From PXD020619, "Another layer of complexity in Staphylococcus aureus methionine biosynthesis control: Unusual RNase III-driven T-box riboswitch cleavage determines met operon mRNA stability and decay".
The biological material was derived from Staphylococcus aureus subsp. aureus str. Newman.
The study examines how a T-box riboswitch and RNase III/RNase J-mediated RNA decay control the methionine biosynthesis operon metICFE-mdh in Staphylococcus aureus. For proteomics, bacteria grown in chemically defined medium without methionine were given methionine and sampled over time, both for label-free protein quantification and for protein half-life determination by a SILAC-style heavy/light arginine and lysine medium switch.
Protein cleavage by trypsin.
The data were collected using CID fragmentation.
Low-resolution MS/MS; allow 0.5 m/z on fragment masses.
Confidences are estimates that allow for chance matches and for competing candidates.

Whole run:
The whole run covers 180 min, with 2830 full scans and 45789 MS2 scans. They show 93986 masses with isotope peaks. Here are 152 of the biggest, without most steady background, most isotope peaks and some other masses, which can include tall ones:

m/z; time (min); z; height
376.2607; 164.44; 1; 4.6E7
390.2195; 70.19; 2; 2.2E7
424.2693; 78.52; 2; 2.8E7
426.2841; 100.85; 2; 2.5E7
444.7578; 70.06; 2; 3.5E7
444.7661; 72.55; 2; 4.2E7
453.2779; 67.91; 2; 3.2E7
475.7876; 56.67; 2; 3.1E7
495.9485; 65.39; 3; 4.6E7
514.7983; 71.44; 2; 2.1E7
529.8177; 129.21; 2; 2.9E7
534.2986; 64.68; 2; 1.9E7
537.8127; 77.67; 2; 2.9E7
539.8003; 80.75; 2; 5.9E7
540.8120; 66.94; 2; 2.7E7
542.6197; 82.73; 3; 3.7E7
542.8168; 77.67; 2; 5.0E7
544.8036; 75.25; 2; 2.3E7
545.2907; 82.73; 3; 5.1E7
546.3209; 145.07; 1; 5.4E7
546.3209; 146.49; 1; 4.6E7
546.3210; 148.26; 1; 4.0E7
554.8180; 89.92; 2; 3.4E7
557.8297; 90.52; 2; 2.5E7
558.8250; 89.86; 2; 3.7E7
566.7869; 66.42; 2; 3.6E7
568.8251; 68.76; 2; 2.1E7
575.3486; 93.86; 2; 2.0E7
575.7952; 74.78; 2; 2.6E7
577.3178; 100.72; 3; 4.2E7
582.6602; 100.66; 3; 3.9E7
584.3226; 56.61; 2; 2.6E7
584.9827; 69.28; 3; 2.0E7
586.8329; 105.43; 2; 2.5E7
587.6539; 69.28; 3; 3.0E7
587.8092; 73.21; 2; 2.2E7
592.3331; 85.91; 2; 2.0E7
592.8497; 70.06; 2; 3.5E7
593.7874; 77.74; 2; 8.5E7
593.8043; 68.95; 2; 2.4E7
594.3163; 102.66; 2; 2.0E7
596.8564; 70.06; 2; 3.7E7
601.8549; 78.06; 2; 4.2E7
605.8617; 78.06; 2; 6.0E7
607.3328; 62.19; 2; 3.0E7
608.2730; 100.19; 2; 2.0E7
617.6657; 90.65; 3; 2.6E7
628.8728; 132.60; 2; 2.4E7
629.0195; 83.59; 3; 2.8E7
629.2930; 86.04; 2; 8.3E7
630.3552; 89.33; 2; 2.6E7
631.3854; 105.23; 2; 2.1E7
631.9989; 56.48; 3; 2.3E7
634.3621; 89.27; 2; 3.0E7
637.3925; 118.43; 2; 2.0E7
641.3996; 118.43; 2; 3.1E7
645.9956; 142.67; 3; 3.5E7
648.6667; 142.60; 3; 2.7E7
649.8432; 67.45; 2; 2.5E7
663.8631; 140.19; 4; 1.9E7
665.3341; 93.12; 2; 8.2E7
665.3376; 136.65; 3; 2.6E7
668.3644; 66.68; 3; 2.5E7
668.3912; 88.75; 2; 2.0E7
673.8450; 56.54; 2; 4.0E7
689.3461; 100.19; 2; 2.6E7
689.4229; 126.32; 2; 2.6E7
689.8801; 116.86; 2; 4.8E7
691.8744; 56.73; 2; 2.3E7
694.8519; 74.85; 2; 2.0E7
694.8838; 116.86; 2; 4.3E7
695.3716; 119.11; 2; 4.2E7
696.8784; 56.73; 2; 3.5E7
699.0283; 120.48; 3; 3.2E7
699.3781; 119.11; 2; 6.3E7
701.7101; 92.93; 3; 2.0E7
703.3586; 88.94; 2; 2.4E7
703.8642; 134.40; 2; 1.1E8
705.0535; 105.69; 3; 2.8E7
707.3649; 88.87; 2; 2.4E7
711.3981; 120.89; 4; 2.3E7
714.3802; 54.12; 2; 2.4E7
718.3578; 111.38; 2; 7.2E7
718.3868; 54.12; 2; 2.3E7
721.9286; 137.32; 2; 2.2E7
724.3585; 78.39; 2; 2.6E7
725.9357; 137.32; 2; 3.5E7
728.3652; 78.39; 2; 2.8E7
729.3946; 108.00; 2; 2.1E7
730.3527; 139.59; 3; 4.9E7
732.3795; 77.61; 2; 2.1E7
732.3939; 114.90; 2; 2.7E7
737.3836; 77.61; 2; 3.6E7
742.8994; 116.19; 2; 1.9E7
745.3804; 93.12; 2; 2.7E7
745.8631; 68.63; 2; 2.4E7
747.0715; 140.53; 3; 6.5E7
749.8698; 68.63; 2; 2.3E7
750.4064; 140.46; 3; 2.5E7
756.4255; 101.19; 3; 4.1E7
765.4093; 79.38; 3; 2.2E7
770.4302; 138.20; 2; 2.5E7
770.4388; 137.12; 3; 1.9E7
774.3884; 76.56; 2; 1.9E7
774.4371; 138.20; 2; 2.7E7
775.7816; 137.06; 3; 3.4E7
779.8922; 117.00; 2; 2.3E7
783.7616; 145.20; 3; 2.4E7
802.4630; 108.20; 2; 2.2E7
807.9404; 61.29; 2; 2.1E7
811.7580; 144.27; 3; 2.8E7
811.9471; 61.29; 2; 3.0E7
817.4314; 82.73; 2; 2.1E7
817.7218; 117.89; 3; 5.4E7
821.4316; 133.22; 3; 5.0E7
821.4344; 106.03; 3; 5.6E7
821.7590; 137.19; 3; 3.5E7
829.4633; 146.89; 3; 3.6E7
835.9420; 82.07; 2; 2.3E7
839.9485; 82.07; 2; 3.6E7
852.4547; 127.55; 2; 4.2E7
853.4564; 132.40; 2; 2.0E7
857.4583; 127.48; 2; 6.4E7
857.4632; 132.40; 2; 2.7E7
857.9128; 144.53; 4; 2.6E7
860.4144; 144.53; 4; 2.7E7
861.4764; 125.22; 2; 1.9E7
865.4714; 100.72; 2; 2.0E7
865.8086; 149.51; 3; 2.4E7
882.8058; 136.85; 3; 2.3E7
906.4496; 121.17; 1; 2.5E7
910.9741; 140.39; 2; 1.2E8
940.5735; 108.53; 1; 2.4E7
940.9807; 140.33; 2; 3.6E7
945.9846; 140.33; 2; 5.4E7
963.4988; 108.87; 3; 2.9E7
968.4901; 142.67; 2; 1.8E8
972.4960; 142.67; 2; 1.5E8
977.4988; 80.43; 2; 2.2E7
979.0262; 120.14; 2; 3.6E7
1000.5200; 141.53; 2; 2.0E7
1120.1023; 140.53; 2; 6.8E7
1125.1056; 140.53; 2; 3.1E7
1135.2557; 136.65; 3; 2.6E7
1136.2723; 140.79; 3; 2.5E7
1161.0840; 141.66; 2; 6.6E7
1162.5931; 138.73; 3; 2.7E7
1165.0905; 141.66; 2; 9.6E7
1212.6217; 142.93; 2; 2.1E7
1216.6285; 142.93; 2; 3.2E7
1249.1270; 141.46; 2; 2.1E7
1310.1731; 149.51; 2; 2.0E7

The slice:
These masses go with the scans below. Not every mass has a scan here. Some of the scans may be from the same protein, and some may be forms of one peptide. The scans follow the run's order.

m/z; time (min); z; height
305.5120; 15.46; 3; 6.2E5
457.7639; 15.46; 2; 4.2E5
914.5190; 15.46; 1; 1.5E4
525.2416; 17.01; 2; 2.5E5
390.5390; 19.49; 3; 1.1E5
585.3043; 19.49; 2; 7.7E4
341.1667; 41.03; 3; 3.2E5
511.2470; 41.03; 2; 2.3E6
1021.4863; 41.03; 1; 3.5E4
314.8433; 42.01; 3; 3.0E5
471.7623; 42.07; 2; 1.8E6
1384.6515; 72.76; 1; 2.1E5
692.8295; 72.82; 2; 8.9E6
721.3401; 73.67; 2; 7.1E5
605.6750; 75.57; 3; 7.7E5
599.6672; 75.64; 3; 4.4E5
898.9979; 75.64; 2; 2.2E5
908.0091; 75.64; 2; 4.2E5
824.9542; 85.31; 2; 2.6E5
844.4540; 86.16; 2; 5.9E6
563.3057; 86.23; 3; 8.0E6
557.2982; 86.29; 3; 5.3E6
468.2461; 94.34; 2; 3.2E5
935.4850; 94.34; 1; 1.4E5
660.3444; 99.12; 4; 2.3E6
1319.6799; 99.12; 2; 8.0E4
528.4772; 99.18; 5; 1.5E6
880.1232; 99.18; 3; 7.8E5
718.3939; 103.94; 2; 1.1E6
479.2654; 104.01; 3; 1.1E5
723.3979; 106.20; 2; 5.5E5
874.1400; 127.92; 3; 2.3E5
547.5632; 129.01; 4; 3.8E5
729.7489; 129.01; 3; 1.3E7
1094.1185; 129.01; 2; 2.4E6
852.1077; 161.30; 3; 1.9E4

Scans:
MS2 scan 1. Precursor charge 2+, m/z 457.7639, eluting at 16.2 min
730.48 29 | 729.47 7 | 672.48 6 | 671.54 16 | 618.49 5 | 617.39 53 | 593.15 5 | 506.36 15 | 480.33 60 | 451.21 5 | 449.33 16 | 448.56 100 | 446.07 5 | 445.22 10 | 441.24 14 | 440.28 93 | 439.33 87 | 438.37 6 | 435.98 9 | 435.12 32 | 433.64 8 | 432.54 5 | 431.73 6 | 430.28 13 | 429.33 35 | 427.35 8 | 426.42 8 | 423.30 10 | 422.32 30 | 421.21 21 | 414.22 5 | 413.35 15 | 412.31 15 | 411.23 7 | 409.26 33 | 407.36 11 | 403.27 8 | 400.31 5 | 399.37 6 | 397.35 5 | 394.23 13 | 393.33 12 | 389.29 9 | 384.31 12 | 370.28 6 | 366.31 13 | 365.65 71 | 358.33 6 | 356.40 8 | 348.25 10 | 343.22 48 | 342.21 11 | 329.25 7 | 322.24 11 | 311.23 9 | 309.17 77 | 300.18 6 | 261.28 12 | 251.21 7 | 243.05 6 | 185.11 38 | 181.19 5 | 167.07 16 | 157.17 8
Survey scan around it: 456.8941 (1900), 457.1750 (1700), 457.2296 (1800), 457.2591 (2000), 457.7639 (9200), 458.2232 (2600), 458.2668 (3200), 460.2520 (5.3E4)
Likeliest peptide: ALLHASHR(+10) - 0.99
Source protein: Dihydrolipoyl dehydrogenase (pdhD, P0A0E8)
Labelled peaks:
| m/z | ion |
|---|---|
| 157.17 | a2 |
| 167.07 | b2-H2O or y1-H2O |
| 185.11 | y1 or b2 |
| 309.17 | y5++ |
| 322.24 | y2 |
| 365.65 | y6++ or b7++ |
| 407.36 | a4 |
| 409.26 | y3 |
| 422.32 | y7++ |
| 448.56 | precursor-H2O++ |
| 480.33 | y4 |
| 506.36 | b5 |
| 617.39 | y5 |
| 618.49 | y5 isotope |
| 730.48 | y6 or b7 |

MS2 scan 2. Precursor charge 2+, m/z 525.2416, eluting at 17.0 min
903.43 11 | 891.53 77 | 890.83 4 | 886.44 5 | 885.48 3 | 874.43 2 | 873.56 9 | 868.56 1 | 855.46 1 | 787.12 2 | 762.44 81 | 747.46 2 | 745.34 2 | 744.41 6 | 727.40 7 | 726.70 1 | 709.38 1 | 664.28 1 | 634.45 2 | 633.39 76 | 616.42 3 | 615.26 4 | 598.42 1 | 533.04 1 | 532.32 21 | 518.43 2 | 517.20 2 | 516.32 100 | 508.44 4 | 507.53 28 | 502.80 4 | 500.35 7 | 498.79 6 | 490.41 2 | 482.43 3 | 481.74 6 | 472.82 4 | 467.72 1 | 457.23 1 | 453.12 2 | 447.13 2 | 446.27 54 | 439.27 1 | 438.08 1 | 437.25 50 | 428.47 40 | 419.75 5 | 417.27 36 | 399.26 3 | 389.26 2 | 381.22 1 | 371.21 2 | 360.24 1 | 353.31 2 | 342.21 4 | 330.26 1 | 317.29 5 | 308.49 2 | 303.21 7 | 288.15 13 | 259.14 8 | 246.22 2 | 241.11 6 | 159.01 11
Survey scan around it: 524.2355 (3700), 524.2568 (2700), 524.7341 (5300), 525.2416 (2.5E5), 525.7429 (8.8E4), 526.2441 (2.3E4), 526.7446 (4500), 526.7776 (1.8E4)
Likeliest peptide: SAEETDNGVK - 0.99
Source protein: Dihydrolipoyl dehydrogenase (pdhD, P0A0E8)
Labelled peaks:
| m/z | ion |
|---|---|
| 159.01 | b2 |
| 288.15 | b3 |
| 303.21 | y3 |
| 317.29 | y6++ |
| 389.26 | a4 |
| 417.27 | y4 |
| 437.25 | y8-H2O++ |
| 446.27 | y8++ |
| 481.74 | y9++ |
| 500.35 | b5-H2O |
| 516.32 | precursor-H2O++ |
| 532.32 | y5 |
| 615.26 | b6-H2O |
| 633.39 | y6 |
| 634.45 | y6 isotope |
| 744.41 | y7-H2O |
| 762.44 | y7 |
| 873.56 | y8-H2O |
| 885.48 | b9-H2O |
| 886.44 | b9-NH3 |
| 891.53 | y8 |
| 903.43 | b9 |

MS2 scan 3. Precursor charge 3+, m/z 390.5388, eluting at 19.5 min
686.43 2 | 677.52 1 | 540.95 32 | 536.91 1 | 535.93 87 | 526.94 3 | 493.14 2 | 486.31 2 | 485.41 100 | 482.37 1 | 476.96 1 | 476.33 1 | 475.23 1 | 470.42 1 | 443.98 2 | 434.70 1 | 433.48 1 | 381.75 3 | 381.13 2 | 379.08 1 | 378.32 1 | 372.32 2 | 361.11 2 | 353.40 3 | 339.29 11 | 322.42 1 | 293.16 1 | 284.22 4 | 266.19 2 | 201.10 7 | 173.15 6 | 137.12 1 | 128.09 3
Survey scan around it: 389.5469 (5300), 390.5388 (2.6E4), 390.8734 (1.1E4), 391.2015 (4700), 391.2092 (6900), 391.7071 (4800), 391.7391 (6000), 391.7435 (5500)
Likeliest peptide: VTYEAK(+8)GEEK(+8) - 0.99
Source protein: Dihydrolipoyl dehydrogenase (pdhD, P0A0E8)
Labelled peaks:
| m/z | ion |
|---|---|
| 173.15 | a2 |
| 201.10 | b2 |
| 284.22 | y2 |
| 339.29 | y6++ |
| 443.98 | b8++ |
| 485.41 | y8++ |
| 493.14 | b4 |
| 526.94 | y9-H2O++ |
| 535.93 | y9++ |

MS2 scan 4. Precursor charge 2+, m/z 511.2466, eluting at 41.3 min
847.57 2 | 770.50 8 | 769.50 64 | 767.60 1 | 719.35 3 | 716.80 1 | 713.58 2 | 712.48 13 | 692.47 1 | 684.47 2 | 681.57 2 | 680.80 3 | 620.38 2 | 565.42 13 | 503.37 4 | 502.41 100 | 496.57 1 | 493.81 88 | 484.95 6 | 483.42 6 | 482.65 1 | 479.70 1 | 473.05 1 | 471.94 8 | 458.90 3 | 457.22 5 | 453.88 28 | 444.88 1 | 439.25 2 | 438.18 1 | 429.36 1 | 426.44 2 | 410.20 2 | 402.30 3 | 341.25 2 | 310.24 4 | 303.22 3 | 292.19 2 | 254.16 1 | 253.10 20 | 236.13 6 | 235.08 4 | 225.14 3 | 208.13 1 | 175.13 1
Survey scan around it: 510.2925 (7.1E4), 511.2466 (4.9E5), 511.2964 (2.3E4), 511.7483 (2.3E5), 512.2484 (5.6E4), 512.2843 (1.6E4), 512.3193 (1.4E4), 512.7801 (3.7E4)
Likeliest peptide: DHGFYVQR - 0.99
Source protein: Uncharacterized protein (NWMN_0347, A0A0H3K6W6)
Labelled peaks:
| m/z | ion |
|---|---|
| 175.13 | y1 |
| 225.14 | a2 |
| 235.08 | b2-H2O |
| 236.13 | b2-NH3 |
| 253.10 | b2 |
| 292.19 | b3-H2O |
| 303.22 | y2 |
| 310.24 | b3 |
| 402.30 | y3 |
| 453.88 | y7++ |
| 457.22 | b4 |
| 502.41 | precursor-H2O++ |
| 565.42 | y4 |
| 712.48 | y5 |
| 713.58 | y5 isotope |
| 719.35 | b6 |
| 769.50 | y6 |
| 770.50 | y6 isotope |

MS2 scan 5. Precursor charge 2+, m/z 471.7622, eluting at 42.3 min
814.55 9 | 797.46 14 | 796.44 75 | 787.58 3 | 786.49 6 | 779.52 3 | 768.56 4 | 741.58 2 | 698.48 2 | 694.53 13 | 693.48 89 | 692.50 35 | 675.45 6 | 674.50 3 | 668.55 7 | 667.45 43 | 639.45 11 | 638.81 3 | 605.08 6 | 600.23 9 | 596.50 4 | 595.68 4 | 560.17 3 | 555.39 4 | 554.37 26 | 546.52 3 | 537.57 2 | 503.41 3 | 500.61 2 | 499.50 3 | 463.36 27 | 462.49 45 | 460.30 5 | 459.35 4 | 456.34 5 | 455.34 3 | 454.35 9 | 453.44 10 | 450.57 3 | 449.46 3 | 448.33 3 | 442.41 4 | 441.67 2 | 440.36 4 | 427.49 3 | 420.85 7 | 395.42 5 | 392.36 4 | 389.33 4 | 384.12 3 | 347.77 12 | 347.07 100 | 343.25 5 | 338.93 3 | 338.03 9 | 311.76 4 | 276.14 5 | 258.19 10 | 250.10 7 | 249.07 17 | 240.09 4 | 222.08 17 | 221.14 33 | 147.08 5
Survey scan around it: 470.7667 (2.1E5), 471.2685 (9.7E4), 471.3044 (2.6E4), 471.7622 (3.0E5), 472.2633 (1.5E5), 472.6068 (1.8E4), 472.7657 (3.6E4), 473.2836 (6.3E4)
Likeliest peptide: RWPNIEK - 0.99
Source protein: Uncharacterized protein (NWMN_0347, A0A0H3K6W6)
Labelled peaks:
| m/z | ion |
|---|---|
| 147.08 | y1 |
| 258.19 | y2-H2O |
| 276.14 | y2 |
| 343.25 | b2 |
| 389.33 | y3 |
| 440.36 | b3 |
| 462.49 | precursor-H2O++ |
| 503.41 | y4 |
| 554.37 | b4 |
| 555.39 | b4 isotope |
| 600.23 | y5 |
| 639.45 | a5 |
| 667.45 | b5 |
| 668.55 | b5 isotope |
| 779.52 | b6-NH3 |
| 786.49 | y6 |
| 787.58 | y6 isotope |
| 796.44 | b6 |
| 797.46 | b6 isotope |

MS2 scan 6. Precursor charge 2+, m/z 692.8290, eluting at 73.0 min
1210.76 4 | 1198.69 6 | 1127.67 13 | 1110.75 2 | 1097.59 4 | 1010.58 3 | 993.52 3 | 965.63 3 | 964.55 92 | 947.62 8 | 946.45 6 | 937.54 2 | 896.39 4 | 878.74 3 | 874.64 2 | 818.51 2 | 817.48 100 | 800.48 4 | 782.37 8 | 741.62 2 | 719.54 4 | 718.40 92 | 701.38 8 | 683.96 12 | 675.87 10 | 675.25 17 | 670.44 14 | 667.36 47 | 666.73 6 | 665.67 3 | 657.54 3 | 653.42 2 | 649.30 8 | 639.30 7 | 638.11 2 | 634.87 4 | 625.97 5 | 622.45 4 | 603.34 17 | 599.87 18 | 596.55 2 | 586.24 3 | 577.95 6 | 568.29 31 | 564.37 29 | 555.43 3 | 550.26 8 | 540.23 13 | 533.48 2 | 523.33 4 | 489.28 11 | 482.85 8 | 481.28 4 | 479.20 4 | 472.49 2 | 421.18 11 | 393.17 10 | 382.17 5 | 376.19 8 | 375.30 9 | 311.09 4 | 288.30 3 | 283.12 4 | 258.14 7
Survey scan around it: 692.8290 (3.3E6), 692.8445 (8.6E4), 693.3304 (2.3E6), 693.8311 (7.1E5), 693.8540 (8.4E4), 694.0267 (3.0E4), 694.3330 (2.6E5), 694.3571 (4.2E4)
Likeliest peptide: GEAYFVDNNSLR - 0.99
Source protein: Dihydrolipoyl dehydrogenase (pdhD, P0A0E8)
Labelled peaks:
| m/z | ion |
|---|---|
| 258.14 | b3 |
| 288.30 | y2 |
| 375.30 | y3 |
| 393.17 | a4 |
| 421.18 | b4 |
| 482.85 | y8++ |
| 489.28 | y4 |
| 540.23 | a5 |
| 550.26 | b5-H2O |
| 564.37 | y9++ |
| 568.29 | b5 |
| 599.87 | y10++ |
| 603.34 | y5 |
| 649.30 | b6-H2O |
| 667.36 | b6 |
| 683.96 | precursor-H2O++ |
| 701.38 | y6-NH3 |
| 718.40 | y6 |
| 719.54 | y6 isotope |
| 782.37 | b7 |
| 800.48 | y7-NH3 |
| 817.48 | y7 |
| 818.51 | y7 isotope |
| 896.39 | b8 |
| 946.45 | y8-H2O |
| 964.55 | y8 |
| 965.63 | y8 isotope |
| 993.52 | b9-NH3 |
| 1010.58 | b9 |
| 1097.59 | b10 |
| 1127.67 | y9 |
| 1198.69 | y10 |

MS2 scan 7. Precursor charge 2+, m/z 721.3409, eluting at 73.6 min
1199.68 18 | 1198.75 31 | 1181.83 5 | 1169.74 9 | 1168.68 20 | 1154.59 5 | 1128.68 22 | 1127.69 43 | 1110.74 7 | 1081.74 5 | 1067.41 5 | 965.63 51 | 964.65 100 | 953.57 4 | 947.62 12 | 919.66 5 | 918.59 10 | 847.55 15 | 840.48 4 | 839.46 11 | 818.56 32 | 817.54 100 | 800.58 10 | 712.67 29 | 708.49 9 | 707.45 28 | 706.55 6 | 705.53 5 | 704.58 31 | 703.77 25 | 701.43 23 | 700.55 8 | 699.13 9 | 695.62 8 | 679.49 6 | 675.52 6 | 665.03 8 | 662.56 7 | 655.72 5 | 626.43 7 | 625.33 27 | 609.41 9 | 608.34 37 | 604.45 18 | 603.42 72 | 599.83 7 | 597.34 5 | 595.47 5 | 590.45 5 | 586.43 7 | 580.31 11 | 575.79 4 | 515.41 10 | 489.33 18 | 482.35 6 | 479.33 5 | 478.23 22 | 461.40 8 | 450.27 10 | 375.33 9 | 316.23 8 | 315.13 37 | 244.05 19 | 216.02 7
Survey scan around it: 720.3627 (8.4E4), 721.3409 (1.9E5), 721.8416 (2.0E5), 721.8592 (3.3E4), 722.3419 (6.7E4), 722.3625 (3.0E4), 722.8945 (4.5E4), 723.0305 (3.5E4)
Relative to scan 6, this peptide measures about 57.02 Da heavier. Shared peaks include that scan's y3, y4, y5, y7, y8, y9, y10 and y10++. Shifted by that mass: scan 6's b3 to 315.13, b4 to 478.23, b5 to 625.33, b7 to 839.46, b8 to 953.57.
Likeliest peptide: (cam)-GEAYFVDNNSLR - 0.75
Source protein: Dihydrolipoyl dehydrogenase (pdhD, P0A0E8), if the peptide is right
Labelled peaks:
| m/z | ion |
|---|---|
| 244.05 | b2 |
| 315.13 | b3 |
| 375.33 | y3 |
| 450.27 | a4 |
| 478.23 | b4 |
| 479.33 | b4 isotope |
| 489.33 | y4 |
| 586.43 | y5-NH3 |
| 597.34 | a5 |
| 599.83 | y10++ |
| 603.42 | y5 |
| 604.45 | y5 isotope |
| 625.33 | b5 |
| 626.43 | b5 isotope |
| 701.43 | y6-NH3 |
| 706.55 | b6-H2O |
| 712.67 | precursor-H2O++ |
| 817.54 | y7 |
| 818.56 | y7 isotope |
| 839.46 | b7 |
| 840.48 | b7 isotope |
| 947.62 | y8-NH3 |
| 953.57 | b8 |
| 964.65 | y8 |
| 965.63 | y8 isotope |
| 1067.41 | b9 |
| 1110.74 | y9-NH3 |
| 1127.69 | y9 |
| 1128.68 | y9 isotope |
| 1154.59 | b10 |
| 1198.75 | y10 |
| 1199.68 | y10 isotope |

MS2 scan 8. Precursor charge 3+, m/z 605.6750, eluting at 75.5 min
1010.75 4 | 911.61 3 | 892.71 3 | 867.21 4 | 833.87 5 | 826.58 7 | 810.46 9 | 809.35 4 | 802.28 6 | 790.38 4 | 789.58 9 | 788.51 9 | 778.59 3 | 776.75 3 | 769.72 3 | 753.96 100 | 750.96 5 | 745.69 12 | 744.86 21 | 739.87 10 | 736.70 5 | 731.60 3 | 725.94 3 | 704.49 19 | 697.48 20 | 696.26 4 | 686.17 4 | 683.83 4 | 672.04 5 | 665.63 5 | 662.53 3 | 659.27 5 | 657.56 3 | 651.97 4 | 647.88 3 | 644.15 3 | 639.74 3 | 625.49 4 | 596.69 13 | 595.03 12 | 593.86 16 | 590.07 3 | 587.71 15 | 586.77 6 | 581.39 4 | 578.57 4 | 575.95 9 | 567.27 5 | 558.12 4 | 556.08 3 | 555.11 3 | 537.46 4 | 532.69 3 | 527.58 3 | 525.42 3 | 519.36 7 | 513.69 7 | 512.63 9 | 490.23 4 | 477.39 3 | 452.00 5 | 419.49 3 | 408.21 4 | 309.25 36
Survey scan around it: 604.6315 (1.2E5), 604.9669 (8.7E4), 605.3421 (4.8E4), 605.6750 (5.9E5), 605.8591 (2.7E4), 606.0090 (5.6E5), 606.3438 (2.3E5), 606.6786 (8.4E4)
Likeliest peptide: R(+10)VIDSTGALNLQEVPGK(+8) - 0.99
Source protein: Dihydrolipoyl dehydrogenase (pdhD, P0A0E8)
Labelled peaks:
| m/z | ion |
|---|---|
| 309.25 | y3 |
| 408.21 | y4 |
| 537.46 | y5 |
| 575.95 | b11++ |
| 581.39 | b5 |
| 704.49 | b13++ |
| 744.86 | b14-H2O++ |
| 753.96 | b14++ |
| 778.59 | y7 |
| 810.46 | b8 |

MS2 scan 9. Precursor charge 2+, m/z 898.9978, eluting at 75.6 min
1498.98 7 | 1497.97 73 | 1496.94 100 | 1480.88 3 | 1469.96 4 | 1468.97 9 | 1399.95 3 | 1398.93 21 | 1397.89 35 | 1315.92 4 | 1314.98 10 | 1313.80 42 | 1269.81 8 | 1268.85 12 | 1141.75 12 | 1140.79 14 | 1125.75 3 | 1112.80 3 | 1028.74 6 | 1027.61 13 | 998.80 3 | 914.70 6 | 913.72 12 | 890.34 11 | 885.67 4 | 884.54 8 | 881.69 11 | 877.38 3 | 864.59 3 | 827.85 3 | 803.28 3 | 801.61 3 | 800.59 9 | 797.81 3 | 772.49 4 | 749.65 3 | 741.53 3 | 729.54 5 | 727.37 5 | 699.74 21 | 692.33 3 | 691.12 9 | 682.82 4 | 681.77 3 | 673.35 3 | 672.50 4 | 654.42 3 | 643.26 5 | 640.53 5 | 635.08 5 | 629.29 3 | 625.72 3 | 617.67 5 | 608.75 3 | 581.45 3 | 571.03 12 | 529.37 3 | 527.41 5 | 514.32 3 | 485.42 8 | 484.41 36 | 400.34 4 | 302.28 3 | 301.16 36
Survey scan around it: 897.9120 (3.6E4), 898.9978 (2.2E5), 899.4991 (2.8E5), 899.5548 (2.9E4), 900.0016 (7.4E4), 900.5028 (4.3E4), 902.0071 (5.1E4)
Likeliest peptide: RVIDSTGALNLQEVPGK - 0.99
Source protein: Dihydrolipoyl dehydrogenase (pdhD, P0A0E8)
Labelled peaks:
| m/z | ion |
|---|---|
| 301.16 | y3 |
| 400.34 | y4 |
| 484.41 | b4 |
| 485.42 | b4 isotope |
| 529.37 | y5 |
| 571.03 | b11++ |
| 640.53 | y6-NH3 |
| 654.42 | b6-H2O |
| 672.50 | b6 |
| 699.74 | b13++ |
| 729.54 | b7 |
| 800.59 | b8 |
| 801.61 | b8 isotope |
| 884.54 | y8 |
| 890.34 | precursor-H2O++ |
| 913.72 | b9 |
| 914.70 | b9 isotope |
| 1027.61 | b10 |
| 1028.74 | b10 isotope |
| 1112.80 | a11 |
| 1125.75 | y11 |
| 1140.79 | b11 |
| 1141.75 | b11 isotope |
| 1268.85 | b12 |
| 1269.81 | b12 isotope |
| 1313.80 | y13 |
| 1314.98 | y13 isotope |
| 1397.89 | b13 |
| 1398.93 | b13 isotope |
| 1468.97 | a14 |
| 1496.94 | b14 |
| 1497.97 | b14 isotope |

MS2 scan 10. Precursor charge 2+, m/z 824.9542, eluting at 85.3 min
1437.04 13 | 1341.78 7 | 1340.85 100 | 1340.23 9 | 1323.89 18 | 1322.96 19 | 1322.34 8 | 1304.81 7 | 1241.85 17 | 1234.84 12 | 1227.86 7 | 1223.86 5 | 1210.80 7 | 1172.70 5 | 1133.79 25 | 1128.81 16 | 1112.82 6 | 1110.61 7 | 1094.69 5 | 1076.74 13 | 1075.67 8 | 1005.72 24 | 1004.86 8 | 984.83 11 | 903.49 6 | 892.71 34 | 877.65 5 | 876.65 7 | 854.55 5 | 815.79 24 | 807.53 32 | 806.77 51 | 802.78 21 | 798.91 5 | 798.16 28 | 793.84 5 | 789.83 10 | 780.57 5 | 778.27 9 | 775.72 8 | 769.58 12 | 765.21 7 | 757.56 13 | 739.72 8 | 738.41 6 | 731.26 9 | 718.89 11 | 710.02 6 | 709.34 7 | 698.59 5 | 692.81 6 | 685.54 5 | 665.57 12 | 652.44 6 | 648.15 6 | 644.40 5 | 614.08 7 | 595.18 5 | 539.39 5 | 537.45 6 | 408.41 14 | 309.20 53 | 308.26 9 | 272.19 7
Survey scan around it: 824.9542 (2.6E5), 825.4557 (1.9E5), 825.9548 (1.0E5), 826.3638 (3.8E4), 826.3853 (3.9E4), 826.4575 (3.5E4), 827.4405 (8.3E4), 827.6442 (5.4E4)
Compared with scan 8, this peptide measures about 166.11 Da lighter. Recurring here: that scan's y3, y4 and y5. Moved by the same mass: scan 8's b8 to 644.40 (b7 here).
Likeliest peptide: VIDSTGALNLQEVPGK(+8) - 0.99
Source protein: Dihydrolipoyl dehydrogenase (pdhD, P0A0E8)
Labelled peaks:
| m/z | ion |
|---|---|
| 309.20 | y3 |
| 408.41 | y4 |
| 537.45 | y5 |
| 644.40 | b7 |
| 665.57 | y6 |
| 710.02 | y14-H2O++ |
| 718.89 | y14++ |
| 757.56 | b8 |
| 775.72 | y15++ |
| 854.55 | b9-NH3 |
| 892.71 | y8 |
| 1005.72 | y9 |
| 1076.74 | y10 |
| 1094.69 | b11-H2O |
| 1112.82 | b11 |
| 1133.79 | y11 |
| 1223.86 | b12-H2O |
| 1234.84 | y12 |
| 1241.85 | b12 |
| 1304.81 | y13-NH3 |
| 1322.96 | b13-H2O |
| 1323.89 | b13-H2O isotope |
| 1340.85 | b13 |
| 1341.78 | b13 isotope |
| 1437.04 | y14 |

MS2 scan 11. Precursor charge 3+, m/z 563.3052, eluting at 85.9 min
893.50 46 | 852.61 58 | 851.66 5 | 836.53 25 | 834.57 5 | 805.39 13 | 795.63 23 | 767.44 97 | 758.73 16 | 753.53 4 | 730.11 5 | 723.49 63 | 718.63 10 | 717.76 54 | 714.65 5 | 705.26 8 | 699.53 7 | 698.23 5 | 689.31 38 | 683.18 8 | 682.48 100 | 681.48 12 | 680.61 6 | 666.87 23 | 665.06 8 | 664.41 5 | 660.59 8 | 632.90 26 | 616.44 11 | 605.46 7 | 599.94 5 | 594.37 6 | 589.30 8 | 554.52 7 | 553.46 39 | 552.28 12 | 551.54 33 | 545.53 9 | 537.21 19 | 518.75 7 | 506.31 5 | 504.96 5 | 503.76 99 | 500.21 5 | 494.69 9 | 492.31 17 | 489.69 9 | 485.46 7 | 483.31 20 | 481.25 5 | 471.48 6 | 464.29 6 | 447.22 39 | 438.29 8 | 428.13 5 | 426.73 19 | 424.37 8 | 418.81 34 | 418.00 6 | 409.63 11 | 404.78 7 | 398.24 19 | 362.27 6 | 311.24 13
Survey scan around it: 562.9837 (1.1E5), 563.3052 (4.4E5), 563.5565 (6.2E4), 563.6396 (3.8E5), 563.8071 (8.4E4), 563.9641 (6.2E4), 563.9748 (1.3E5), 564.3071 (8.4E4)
Likeliest peptide: R(+10)PNTDELGLEELGVK(+8) - 0.99
Source protein: Dihydrolipoyl dehydrogenase (pdhD, P0A0E8)
Labelled peaks:
| m/z | ion |
|---|---|
| 311.24 | y3 |
| 362.27 | b6++ |
| 398.24 | y7++ |
| 418.81 | b7++ |
| 424.37 | y4 |
| 426.73 | y8++ |
| 438.29 | b8-H2O++ |
| 447.22 | b8++ |
| 483.31 | y9++ |
| 503.76 | b9++ |
| 553.46 | y5 |
| 554.52 | y5 isotope |
| 594.37 | b5 |
| 605.46 | y11++ |
| 632.90 | b11++ |
| 682.48 | y6 |
| 689.31 | b12++ |
| 717.76 | b13++ |
| 723.49 | b6 |
| 758.73 | b14-H2O++ |
| 767.44 | b14++ |
| 795.63 | y7 |
| 834.57 | y8-H2O |
| 836.53 | b7 |
| 852.61 | y8 |
| 893.50 | b8 |

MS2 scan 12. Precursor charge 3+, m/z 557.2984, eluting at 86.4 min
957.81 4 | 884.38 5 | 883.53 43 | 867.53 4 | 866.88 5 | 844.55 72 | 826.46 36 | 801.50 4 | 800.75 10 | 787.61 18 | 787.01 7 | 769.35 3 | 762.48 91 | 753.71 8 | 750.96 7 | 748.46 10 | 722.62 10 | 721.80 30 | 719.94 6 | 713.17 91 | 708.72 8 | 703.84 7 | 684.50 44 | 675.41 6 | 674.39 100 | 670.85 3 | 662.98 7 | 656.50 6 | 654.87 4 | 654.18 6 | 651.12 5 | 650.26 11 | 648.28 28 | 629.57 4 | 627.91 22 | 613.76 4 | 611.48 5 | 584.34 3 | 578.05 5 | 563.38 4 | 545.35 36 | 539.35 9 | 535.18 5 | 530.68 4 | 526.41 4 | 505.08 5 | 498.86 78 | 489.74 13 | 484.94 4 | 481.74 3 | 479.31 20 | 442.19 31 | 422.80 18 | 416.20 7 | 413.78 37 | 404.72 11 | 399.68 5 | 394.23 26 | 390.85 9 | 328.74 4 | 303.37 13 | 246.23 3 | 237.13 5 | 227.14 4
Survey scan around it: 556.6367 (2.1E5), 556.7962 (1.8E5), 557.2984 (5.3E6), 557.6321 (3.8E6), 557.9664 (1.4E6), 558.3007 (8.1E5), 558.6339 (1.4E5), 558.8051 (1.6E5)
Likeliest peptide: RPNTDELGLEELGVK - 0.99
Source protein: Dihydrolipoyl dehydrogenase (pdhD, P0A0E8)
Labelled peaks:
| m/z | ion |
|---|---|
| 246.23 | y2 |
| 303.37 | y3 |
| 394.23 | y7++ |
| 404.72 | b7-H2O++ |
| 413.78 | b7++ |
| 422.80 | y8++ |
| 442.19 | b8++ |
| 479.31 | y9++ |
| 489.74 | b9-H2O++ |
| 498.86 | b9++ |
| 545.35 | y5 |
| 563.38 | b10++ |
| 584.34 | b5 |
| 627.91 | b11++ |
| 656.50 | y6-H2O |
| 674.39 | y6 |
| 684.50 | b12++ |
| 713.17 | b13++ |
| 748.46 | y14-H2O++ |
| 762.48 | b14++ |
| 787.61 | y7 |
| 826.46 | b7 |
| 844.55 | y8 |
| 883.53 | b8 |
| 884.38 | b8 isotope |

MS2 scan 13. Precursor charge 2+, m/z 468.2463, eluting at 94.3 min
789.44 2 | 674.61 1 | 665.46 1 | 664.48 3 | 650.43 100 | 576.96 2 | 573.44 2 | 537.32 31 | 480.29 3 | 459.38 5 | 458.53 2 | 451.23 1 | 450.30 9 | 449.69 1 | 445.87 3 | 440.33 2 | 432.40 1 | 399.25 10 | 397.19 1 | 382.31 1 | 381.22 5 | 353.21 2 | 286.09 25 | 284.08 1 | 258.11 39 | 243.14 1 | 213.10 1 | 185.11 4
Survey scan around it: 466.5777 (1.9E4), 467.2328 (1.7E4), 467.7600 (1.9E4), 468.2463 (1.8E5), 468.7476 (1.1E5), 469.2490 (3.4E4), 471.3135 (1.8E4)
Likeliest peptide: (cam)-DILGGFEK - 0.85
Source protein: Dihydrolipoyl dehydrogenase (pdhD, P0A0E8)
Labelled peaks:
| m/z | ion |
|---|---|
| 258.11 | a2 |
| 286.09 | b2 |
| 381.22 | b3-H2O |
| 382.31 | b3-H2O isotope |
| 399.25 | b3 |
| 459.38 | precursor-H2O++ |
| 480.29 | y4 |
| 537.32 | y5 |
| 650.43 | y6 |
| 789.44 | b7 |

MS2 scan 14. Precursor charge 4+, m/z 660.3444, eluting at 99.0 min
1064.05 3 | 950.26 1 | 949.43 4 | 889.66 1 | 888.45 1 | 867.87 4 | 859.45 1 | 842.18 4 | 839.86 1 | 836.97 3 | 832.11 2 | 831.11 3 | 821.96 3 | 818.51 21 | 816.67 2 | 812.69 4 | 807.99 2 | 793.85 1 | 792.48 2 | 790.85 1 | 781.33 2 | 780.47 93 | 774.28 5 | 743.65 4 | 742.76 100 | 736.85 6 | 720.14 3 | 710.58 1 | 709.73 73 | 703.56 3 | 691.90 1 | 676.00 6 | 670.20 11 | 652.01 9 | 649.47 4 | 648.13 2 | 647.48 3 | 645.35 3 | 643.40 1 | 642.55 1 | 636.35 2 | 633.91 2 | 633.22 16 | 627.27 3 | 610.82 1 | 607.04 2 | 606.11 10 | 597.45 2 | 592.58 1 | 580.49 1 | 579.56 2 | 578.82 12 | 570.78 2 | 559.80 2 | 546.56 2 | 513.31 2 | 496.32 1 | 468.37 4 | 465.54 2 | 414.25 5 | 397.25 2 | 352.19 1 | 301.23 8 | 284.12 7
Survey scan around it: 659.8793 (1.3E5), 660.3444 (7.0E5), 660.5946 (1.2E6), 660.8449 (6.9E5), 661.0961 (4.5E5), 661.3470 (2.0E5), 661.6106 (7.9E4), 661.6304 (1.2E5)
Likeliest peptide: WNIVTQYGTHIDAPIHFVENKR - 0.99
Source protein: Uncharacterized protein (NWMN_0347, A0A0H3K6W6)
Labelled peaks:
| m/z | ion |
|---|---|
| 284.12 | b2-NH3 |
| 301.23 | b2 |
| 414.25 | b3 |
| 465.54 | y7++ |
| 578.82 | y15+++ |
| 597.45 | b5-NH3 |
| 606.11 | y10++ |
| 633.22 | y16+++ |
| 645.35 | y5 |
| 709.73 | y18+++ |
| 720.14 | y12++ |
| 742.76 | y19+++ |
| 780.47 | y20+++ |
| 792.48 | y6 |
| 818.51 | y21+++ |

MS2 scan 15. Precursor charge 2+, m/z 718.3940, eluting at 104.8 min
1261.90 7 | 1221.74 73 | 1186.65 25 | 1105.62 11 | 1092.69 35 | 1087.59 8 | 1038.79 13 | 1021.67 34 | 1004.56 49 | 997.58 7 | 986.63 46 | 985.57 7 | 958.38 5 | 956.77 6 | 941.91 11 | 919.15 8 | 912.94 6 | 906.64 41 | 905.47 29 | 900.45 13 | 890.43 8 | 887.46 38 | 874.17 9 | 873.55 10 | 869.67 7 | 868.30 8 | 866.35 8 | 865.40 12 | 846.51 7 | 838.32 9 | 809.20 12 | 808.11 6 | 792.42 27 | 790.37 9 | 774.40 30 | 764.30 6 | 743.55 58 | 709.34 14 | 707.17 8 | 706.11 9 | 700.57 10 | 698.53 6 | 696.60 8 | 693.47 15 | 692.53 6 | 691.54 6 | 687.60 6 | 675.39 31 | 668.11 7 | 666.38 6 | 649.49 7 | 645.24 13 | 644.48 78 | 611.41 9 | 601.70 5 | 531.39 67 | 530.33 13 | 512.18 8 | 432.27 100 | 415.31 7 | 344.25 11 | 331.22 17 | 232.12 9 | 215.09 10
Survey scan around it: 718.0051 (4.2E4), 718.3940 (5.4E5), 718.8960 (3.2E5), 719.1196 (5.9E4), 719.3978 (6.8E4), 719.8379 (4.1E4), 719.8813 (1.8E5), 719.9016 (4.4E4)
Likeliest peptide: TIEADYVLVTVGR - 0.99
Source protein: Dihydrolipoyl dehydrogenase (pdhD, P0A0E8)
Labelled peaks:
| m/z | ion |
|---|---|
| 215.09 | b2 or y2-NH3 |
| 232.12 | y2 |
| 331.22 | y3 |
| 344.25 | b3 |
| 432.27 | y4 |
| 512.18 | b5-H2O |
| 530.33 | b5 |
| 531.39 | y5 |
| 611.41 | y11++ |
| 644.48 | y6 |
| 668.11 | y12++ |
| 675.39 | b6-H2O |
| 693.47 | b6 |
| 709.34 | precursor-H2O++ |
| 743.55 | y7 |
| 774.40 | b7-H2O |
| 792.42 | b7 |
| 887.46 | b8-H2O |
| 905.47 | b8 |
| 906.64 | y8 |
| 986.63 | b9-H2O |
| 1004.56 | b9 |
| 1021.67 | y9 |
| 1087.59 | b10-H2O |
| 1092.69 | y10 |
| 1105.62 | b10 |
| 1186.65 | b11-H2O |
| 1221.74 | y11 |
| 1261.90 | b12 |

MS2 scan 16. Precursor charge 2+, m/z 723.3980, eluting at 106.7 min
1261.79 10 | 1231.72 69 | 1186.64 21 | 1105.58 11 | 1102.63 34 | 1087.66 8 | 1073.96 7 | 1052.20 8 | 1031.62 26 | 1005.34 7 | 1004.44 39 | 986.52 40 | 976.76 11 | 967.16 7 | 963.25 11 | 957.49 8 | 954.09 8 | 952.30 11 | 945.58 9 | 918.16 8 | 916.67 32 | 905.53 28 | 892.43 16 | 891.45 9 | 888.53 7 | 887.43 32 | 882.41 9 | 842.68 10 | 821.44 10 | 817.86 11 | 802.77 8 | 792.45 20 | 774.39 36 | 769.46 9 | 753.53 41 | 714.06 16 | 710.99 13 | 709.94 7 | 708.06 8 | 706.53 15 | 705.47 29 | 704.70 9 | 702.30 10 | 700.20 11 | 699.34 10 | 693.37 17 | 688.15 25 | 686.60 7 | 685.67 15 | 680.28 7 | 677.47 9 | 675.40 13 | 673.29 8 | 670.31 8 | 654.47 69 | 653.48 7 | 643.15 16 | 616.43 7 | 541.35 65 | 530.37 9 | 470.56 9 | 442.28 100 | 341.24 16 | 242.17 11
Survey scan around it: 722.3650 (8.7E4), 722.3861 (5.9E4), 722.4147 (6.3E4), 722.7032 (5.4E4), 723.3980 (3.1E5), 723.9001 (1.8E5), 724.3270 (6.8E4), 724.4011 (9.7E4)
Relative to scan 15, the neutral mass is about 10.01 Da heavier. Shared peaks include scan 15's b5, b6, b7, b8, b9, b10 and b12. Moved by the same mass: scan 15's y2 to 242.17, y3 to 341.24, y4 to 442.28, y5 to 541.35, y6 to 654.47.
Likeliest peptide: TIEADYVLVTVGR(+10) - 0.99
Source protein: Dihydrolipoyl dehydrogenase (pdhD, P0A0E8)
Labelled peaks:
| m/z | ion |
|---|---|
| 242.17 | y2 |
| 341.24 | y3 |
| 442.28 | y4 |
| 530.37 | b5 |
| 541.35 | y5 |
| 616.43 | y11++ |
| 654.47 | y6 |
| 675.40 | b6-H2O |
| 693.37 | b6 |
| 753.53 | y7 |
| 774.39 | b7-H2O |
| 792.45 | b7 |
| 887.43 | b8-H2O |
| 905.53 | b8 |
| 916.67 | y8 |
| 986.52 | b9-H2O |
| 1004.44 | b9 |
| 1005.34 | b9 isotope |
| 1031.62 | y9 |
| 1087.66 | b10-H2O |
| 1102.63 | y10 |
| 1105.58 | b10 |
| 1186.64 | b11-H2O |
| 1231.72 | y11 |
| 1261.79 | b12 |

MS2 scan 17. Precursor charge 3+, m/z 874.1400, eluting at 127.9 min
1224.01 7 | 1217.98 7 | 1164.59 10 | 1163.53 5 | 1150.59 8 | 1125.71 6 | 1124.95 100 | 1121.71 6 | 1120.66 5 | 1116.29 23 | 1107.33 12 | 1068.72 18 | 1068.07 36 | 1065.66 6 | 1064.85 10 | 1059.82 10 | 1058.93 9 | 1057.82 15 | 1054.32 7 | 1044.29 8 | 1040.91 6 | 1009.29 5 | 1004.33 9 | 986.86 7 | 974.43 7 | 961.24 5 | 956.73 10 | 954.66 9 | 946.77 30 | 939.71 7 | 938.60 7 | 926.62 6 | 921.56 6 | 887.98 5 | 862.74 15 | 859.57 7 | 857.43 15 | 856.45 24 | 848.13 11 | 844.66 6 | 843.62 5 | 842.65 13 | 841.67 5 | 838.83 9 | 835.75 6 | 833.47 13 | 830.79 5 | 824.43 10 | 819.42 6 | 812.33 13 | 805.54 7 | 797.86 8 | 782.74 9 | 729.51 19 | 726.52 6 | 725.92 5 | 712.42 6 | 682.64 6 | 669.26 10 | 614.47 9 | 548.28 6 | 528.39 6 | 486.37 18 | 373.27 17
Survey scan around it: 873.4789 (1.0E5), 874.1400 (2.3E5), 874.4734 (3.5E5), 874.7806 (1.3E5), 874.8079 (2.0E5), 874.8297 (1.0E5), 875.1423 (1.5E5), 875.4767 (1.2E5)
Likeliest peptide: YILGQDKYQVELLTNLDQLPTR - 0.99
Source protein: Uncharacterized protein (NWMN_0347, A0A0H3K6W6)
Labelled peaks:
| m/z | ion |
|---|---|
| 373.27 | y3 |
| 486.37 | y4 |
| 614.47 | y5 |
| 729.51 | y6 |
| 782.74 | b13++ |
| 842.65 | y7 |
| 843.62 | y7 isotope |
| 938.60 | y8-H2O |
| 939.71 | y8-NH3 |
| 946.77 | b16++ |
| 956.73 | y8 |
| 1004.33 | b17++ |
| 1057.82 | y9 |
| 1058.93 | y9 isotope |
| 1068.07 | b18++ |
| 1107.33 | y19-H2O++ |
| 1124.95 | b19++ |
| 1224.01 | b21++ |

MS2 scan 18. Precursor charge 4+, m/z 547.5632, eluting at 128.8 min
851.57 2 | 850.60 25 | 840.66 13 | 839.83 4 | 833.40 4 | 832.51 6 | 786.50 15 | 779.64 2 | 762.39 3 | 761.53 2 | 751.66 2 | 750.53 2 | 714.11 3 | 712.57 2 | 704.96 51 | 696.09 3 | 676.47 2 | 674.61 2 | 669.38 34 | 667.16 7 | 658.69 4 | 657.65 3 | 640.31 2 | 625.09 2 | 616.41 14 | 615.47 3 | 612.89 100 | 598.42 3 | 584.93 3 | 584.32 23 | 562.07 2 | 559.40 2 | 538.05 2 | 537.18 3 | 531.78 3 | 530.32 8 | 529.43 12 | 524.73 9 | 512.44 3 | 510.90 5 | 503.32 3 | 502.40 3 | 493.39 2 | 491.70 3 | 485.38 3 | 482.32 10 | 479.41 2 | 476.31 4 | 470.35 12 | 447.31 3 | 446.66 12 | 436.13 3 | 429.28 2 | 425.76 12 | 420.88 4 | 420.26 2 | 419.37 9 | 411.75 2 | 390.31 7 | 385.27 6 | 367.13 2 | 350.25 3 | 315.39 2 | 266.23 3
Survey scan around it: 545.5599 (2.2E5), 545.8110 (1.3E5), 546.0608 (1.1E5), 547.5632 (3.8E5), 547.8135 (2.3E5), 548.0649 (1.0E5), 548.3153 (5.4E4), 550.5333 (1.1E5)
Likeliest peptide: TSISNIYAIGDIVPGLPLAHK(+8) - 0.99
Source protein: Dihydrolipoyl dehydrogenase (pdhD, P0A0E8)
Labelled peaks:
| m/z | ion |
|---|---|
| 470.35 | y9++ or y14+++ |
| 476.31 | y4 |
| 482.32 | b9++ |
| 503.32 | b5 |
| 524.73 | y15+++ |
| 584.32 | y11++ |
| 612.89 | y12++ |
| 616.41 | b6 |
| 669.38 | y13++ |
| 704.96 | y14++ |
| 779.64 | b7 |
| 786.50 | y15++ |
| 840.66 | y8 |
| 850.60 | b8 |
| 851.57 | b8 isotope |

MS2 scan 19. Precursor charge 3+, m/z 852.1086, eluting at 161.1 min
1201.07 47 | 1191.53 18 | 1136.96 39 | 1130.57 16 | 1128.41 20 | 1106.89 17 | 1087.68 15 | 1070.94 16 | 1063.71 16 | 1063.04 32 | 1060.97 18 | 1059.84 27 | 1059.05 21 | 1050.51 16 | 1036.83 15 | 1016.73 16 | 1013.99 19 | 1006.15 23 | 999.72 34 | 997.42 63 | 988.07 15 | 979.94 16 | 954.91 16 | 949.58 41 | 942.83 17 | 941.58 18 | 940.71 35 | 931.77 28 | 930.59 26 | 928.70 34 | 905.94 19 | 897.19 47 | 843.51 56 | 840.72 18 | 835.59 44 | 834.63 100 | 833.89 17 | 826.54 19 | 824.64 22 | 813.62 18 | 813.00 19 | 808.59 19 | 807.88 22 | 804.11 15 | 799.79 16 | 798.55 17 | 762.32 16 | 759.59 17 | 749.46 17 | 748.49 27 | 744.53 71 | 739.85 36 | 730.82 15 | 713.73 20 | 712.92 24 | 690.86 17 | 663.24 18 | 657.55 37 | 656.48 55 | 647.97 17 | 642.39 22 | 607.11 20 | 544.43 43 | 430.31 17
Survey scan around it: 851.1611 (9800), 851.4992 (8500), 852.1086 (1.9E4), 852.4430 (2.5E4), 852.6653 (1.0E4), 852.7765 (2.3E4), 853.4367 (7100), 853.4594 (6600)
Likeliest peptide: FVEAQHSENLGVIAESVSLNFQK(+8) - 0.99
Source protein: Dihydrolipoyl dehydrogenase (pdhD, P0A0E8)
Labelled peaks:
| m/z | ion |
|---|---|
| 430.31 | y3 |
| 544.43 | y4 |
| 607.11 | b11++ |
| 656.48 | b12++ |
| 712.92 | b13++ |
| 744.53 | y6 |
| 813.00 | b15++ |
| 826.54 | y7-NH3 |
| 843.51 | y7 |
| 897.19 | b17-H2O++ |
| 905.94 | b17++ |
| 928.70 | b8 |
| 930.59 | y8 |
| 940.71 | b18-H2O++ |
| 949.58 | b18++ |
| 1006.15 | b19++ |
| 1059.84 | y9 |
| 1060.97 | y9 isotope |
| 1063.04 | b20++ |
| 1130.57 | y10 |
| 1136.96 | b21++ |
| 1201.07 | b22++ |

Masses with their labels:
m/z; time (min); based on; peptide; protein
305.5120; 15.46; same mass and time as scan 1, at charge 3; ALLHASHR(+10); pdhD
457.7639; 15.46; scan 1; ALLHASHR(+10); pdhD
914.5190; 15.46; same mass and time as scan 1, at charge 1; ALLHASHR(+10); pdhD
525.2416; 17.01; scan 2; SAEETDNGVK; pdhD
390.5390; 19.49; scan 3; VTYEAK(+8)GEEK(+8); pdhD
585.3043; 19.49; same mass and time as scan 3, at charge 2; VTYEAK(+8)GEEK(+8); pdhD
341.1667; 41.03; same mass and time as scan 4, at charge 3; DHGFYVQR; Uncharacterized protein (A0A0H3K6W6)
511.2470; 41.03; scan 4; DHGFYVQR; Uncharacterized protein (A0A0H3K6W6)
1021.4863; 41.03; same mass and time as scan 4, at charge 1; DHGFYVQR; Uncharacterized protein (A0A0H3K6W6)
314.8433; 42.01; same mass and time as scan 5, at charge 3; RWPNIEK; Uncharacterized protein (A0A0H3K6W6)
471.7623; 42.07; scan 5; RWPNIEK; Uncharacterized protein (A0A0H3K6W6)
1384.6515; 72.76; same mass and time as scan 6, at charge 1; GEAYFVDNNSLR; pdhD
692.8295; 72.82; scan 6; GEAYFVDNNSLR; pdhD
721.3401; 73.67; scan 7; (cam)-GEAYFVDNNSLR (uncertain); pdhD, if the peptide is right
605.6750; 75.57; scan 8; R(+10)VIDSTGALNLQEVPGK(+8); pdhD
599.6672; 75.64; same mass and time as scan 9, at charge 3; RVIDSTGALNLQEVPGK; pdhD
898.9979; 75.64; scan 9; RVIDSTGALNLQEVPGK; pdhD
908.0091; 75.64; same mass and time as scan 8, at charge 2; R(+10)VIDSTGALNLQEVPGK(+8); pdhD
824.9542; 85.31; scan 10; VIDSTGALNLQEVPGK(+8); pdhD
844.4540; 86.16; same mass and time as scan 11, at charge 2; R(+10)PNTDELGLEELGVK(+8); pdhD
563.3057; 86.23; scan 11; R(+10)PNTDELGLEELGVK(+8); pdhD
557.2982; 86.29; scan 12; RPNTDELGLEELGVK; pdhD
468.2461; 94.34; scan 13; (cam)-DILGGFEK; pdhD
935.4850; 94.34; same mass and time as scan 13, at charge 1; (cam)-DILGGFEK; pdhD
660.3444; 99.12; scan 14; WNIVTQYGTHIDAPIHFVENKR; Uncharacterized protein (A0A0H3K6W6)
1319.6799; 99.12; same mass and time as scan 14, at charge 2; WNIVTQYGTHIDAPIHFVENKR; Uncharacterized protein (A0A0H3K6W6)
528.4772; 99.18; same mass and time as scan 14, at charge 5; WNIVTQYGTHIDAPIHFVENKR; Uncharacterized protein (A0A0H3K6W6)
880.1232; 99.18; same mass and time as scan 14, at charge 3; WNIVTQYGTHIDAPIHFVENKR; Uncharacterized protein (A0A0H3K6W6)
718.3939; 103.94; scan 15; TIEADYVLVTVGR; pdhD
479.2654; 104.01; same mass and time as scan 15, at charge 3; TIEADYVLVTVGR; pdhD
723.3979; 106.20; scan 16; TIEADYVLVTVGR(+10); pdhD
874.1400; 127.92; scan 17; YILGQDKYQVELLTNLDQLPTR; Uncharacterized protein (A0A0H3K6W6)
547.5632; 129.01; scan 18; TSISNIYAIGDIVPGLPLAHK(+8); pdhD
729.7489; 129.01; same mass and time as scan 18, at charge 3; TSISNIYAIGDIVPGLPLAHK(+8); pdhD
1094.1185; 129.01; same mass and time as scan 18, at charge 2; TSISNIYAIGDIVPGLPLAHK(+8); pdhD
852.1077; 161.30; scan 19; FVEAQHSENLGVIAESVSLNFQK(+8); pdhD

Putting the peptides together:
- Scans 1, 2, 3, 6, 8, 9, 10, 11, 12, 13, 15, 16, 18 and 19: 11 peptides of Dihydrolipoyl dehydrogenase (pdhD, P0A0E8). These scans cover residues 57-87, 117-128, 162-178, 210-217, 242-289 and 304-324 of its 468 residues. Scan 7 may belong here too.
- Scans 4, 5, 14 and 17: 4 peptides of Uncharacterized protein (NWMN_0347, A0A0H3K6W6). These scans cover residues 48-77, 138-144 and 200-221 of its 250 residues.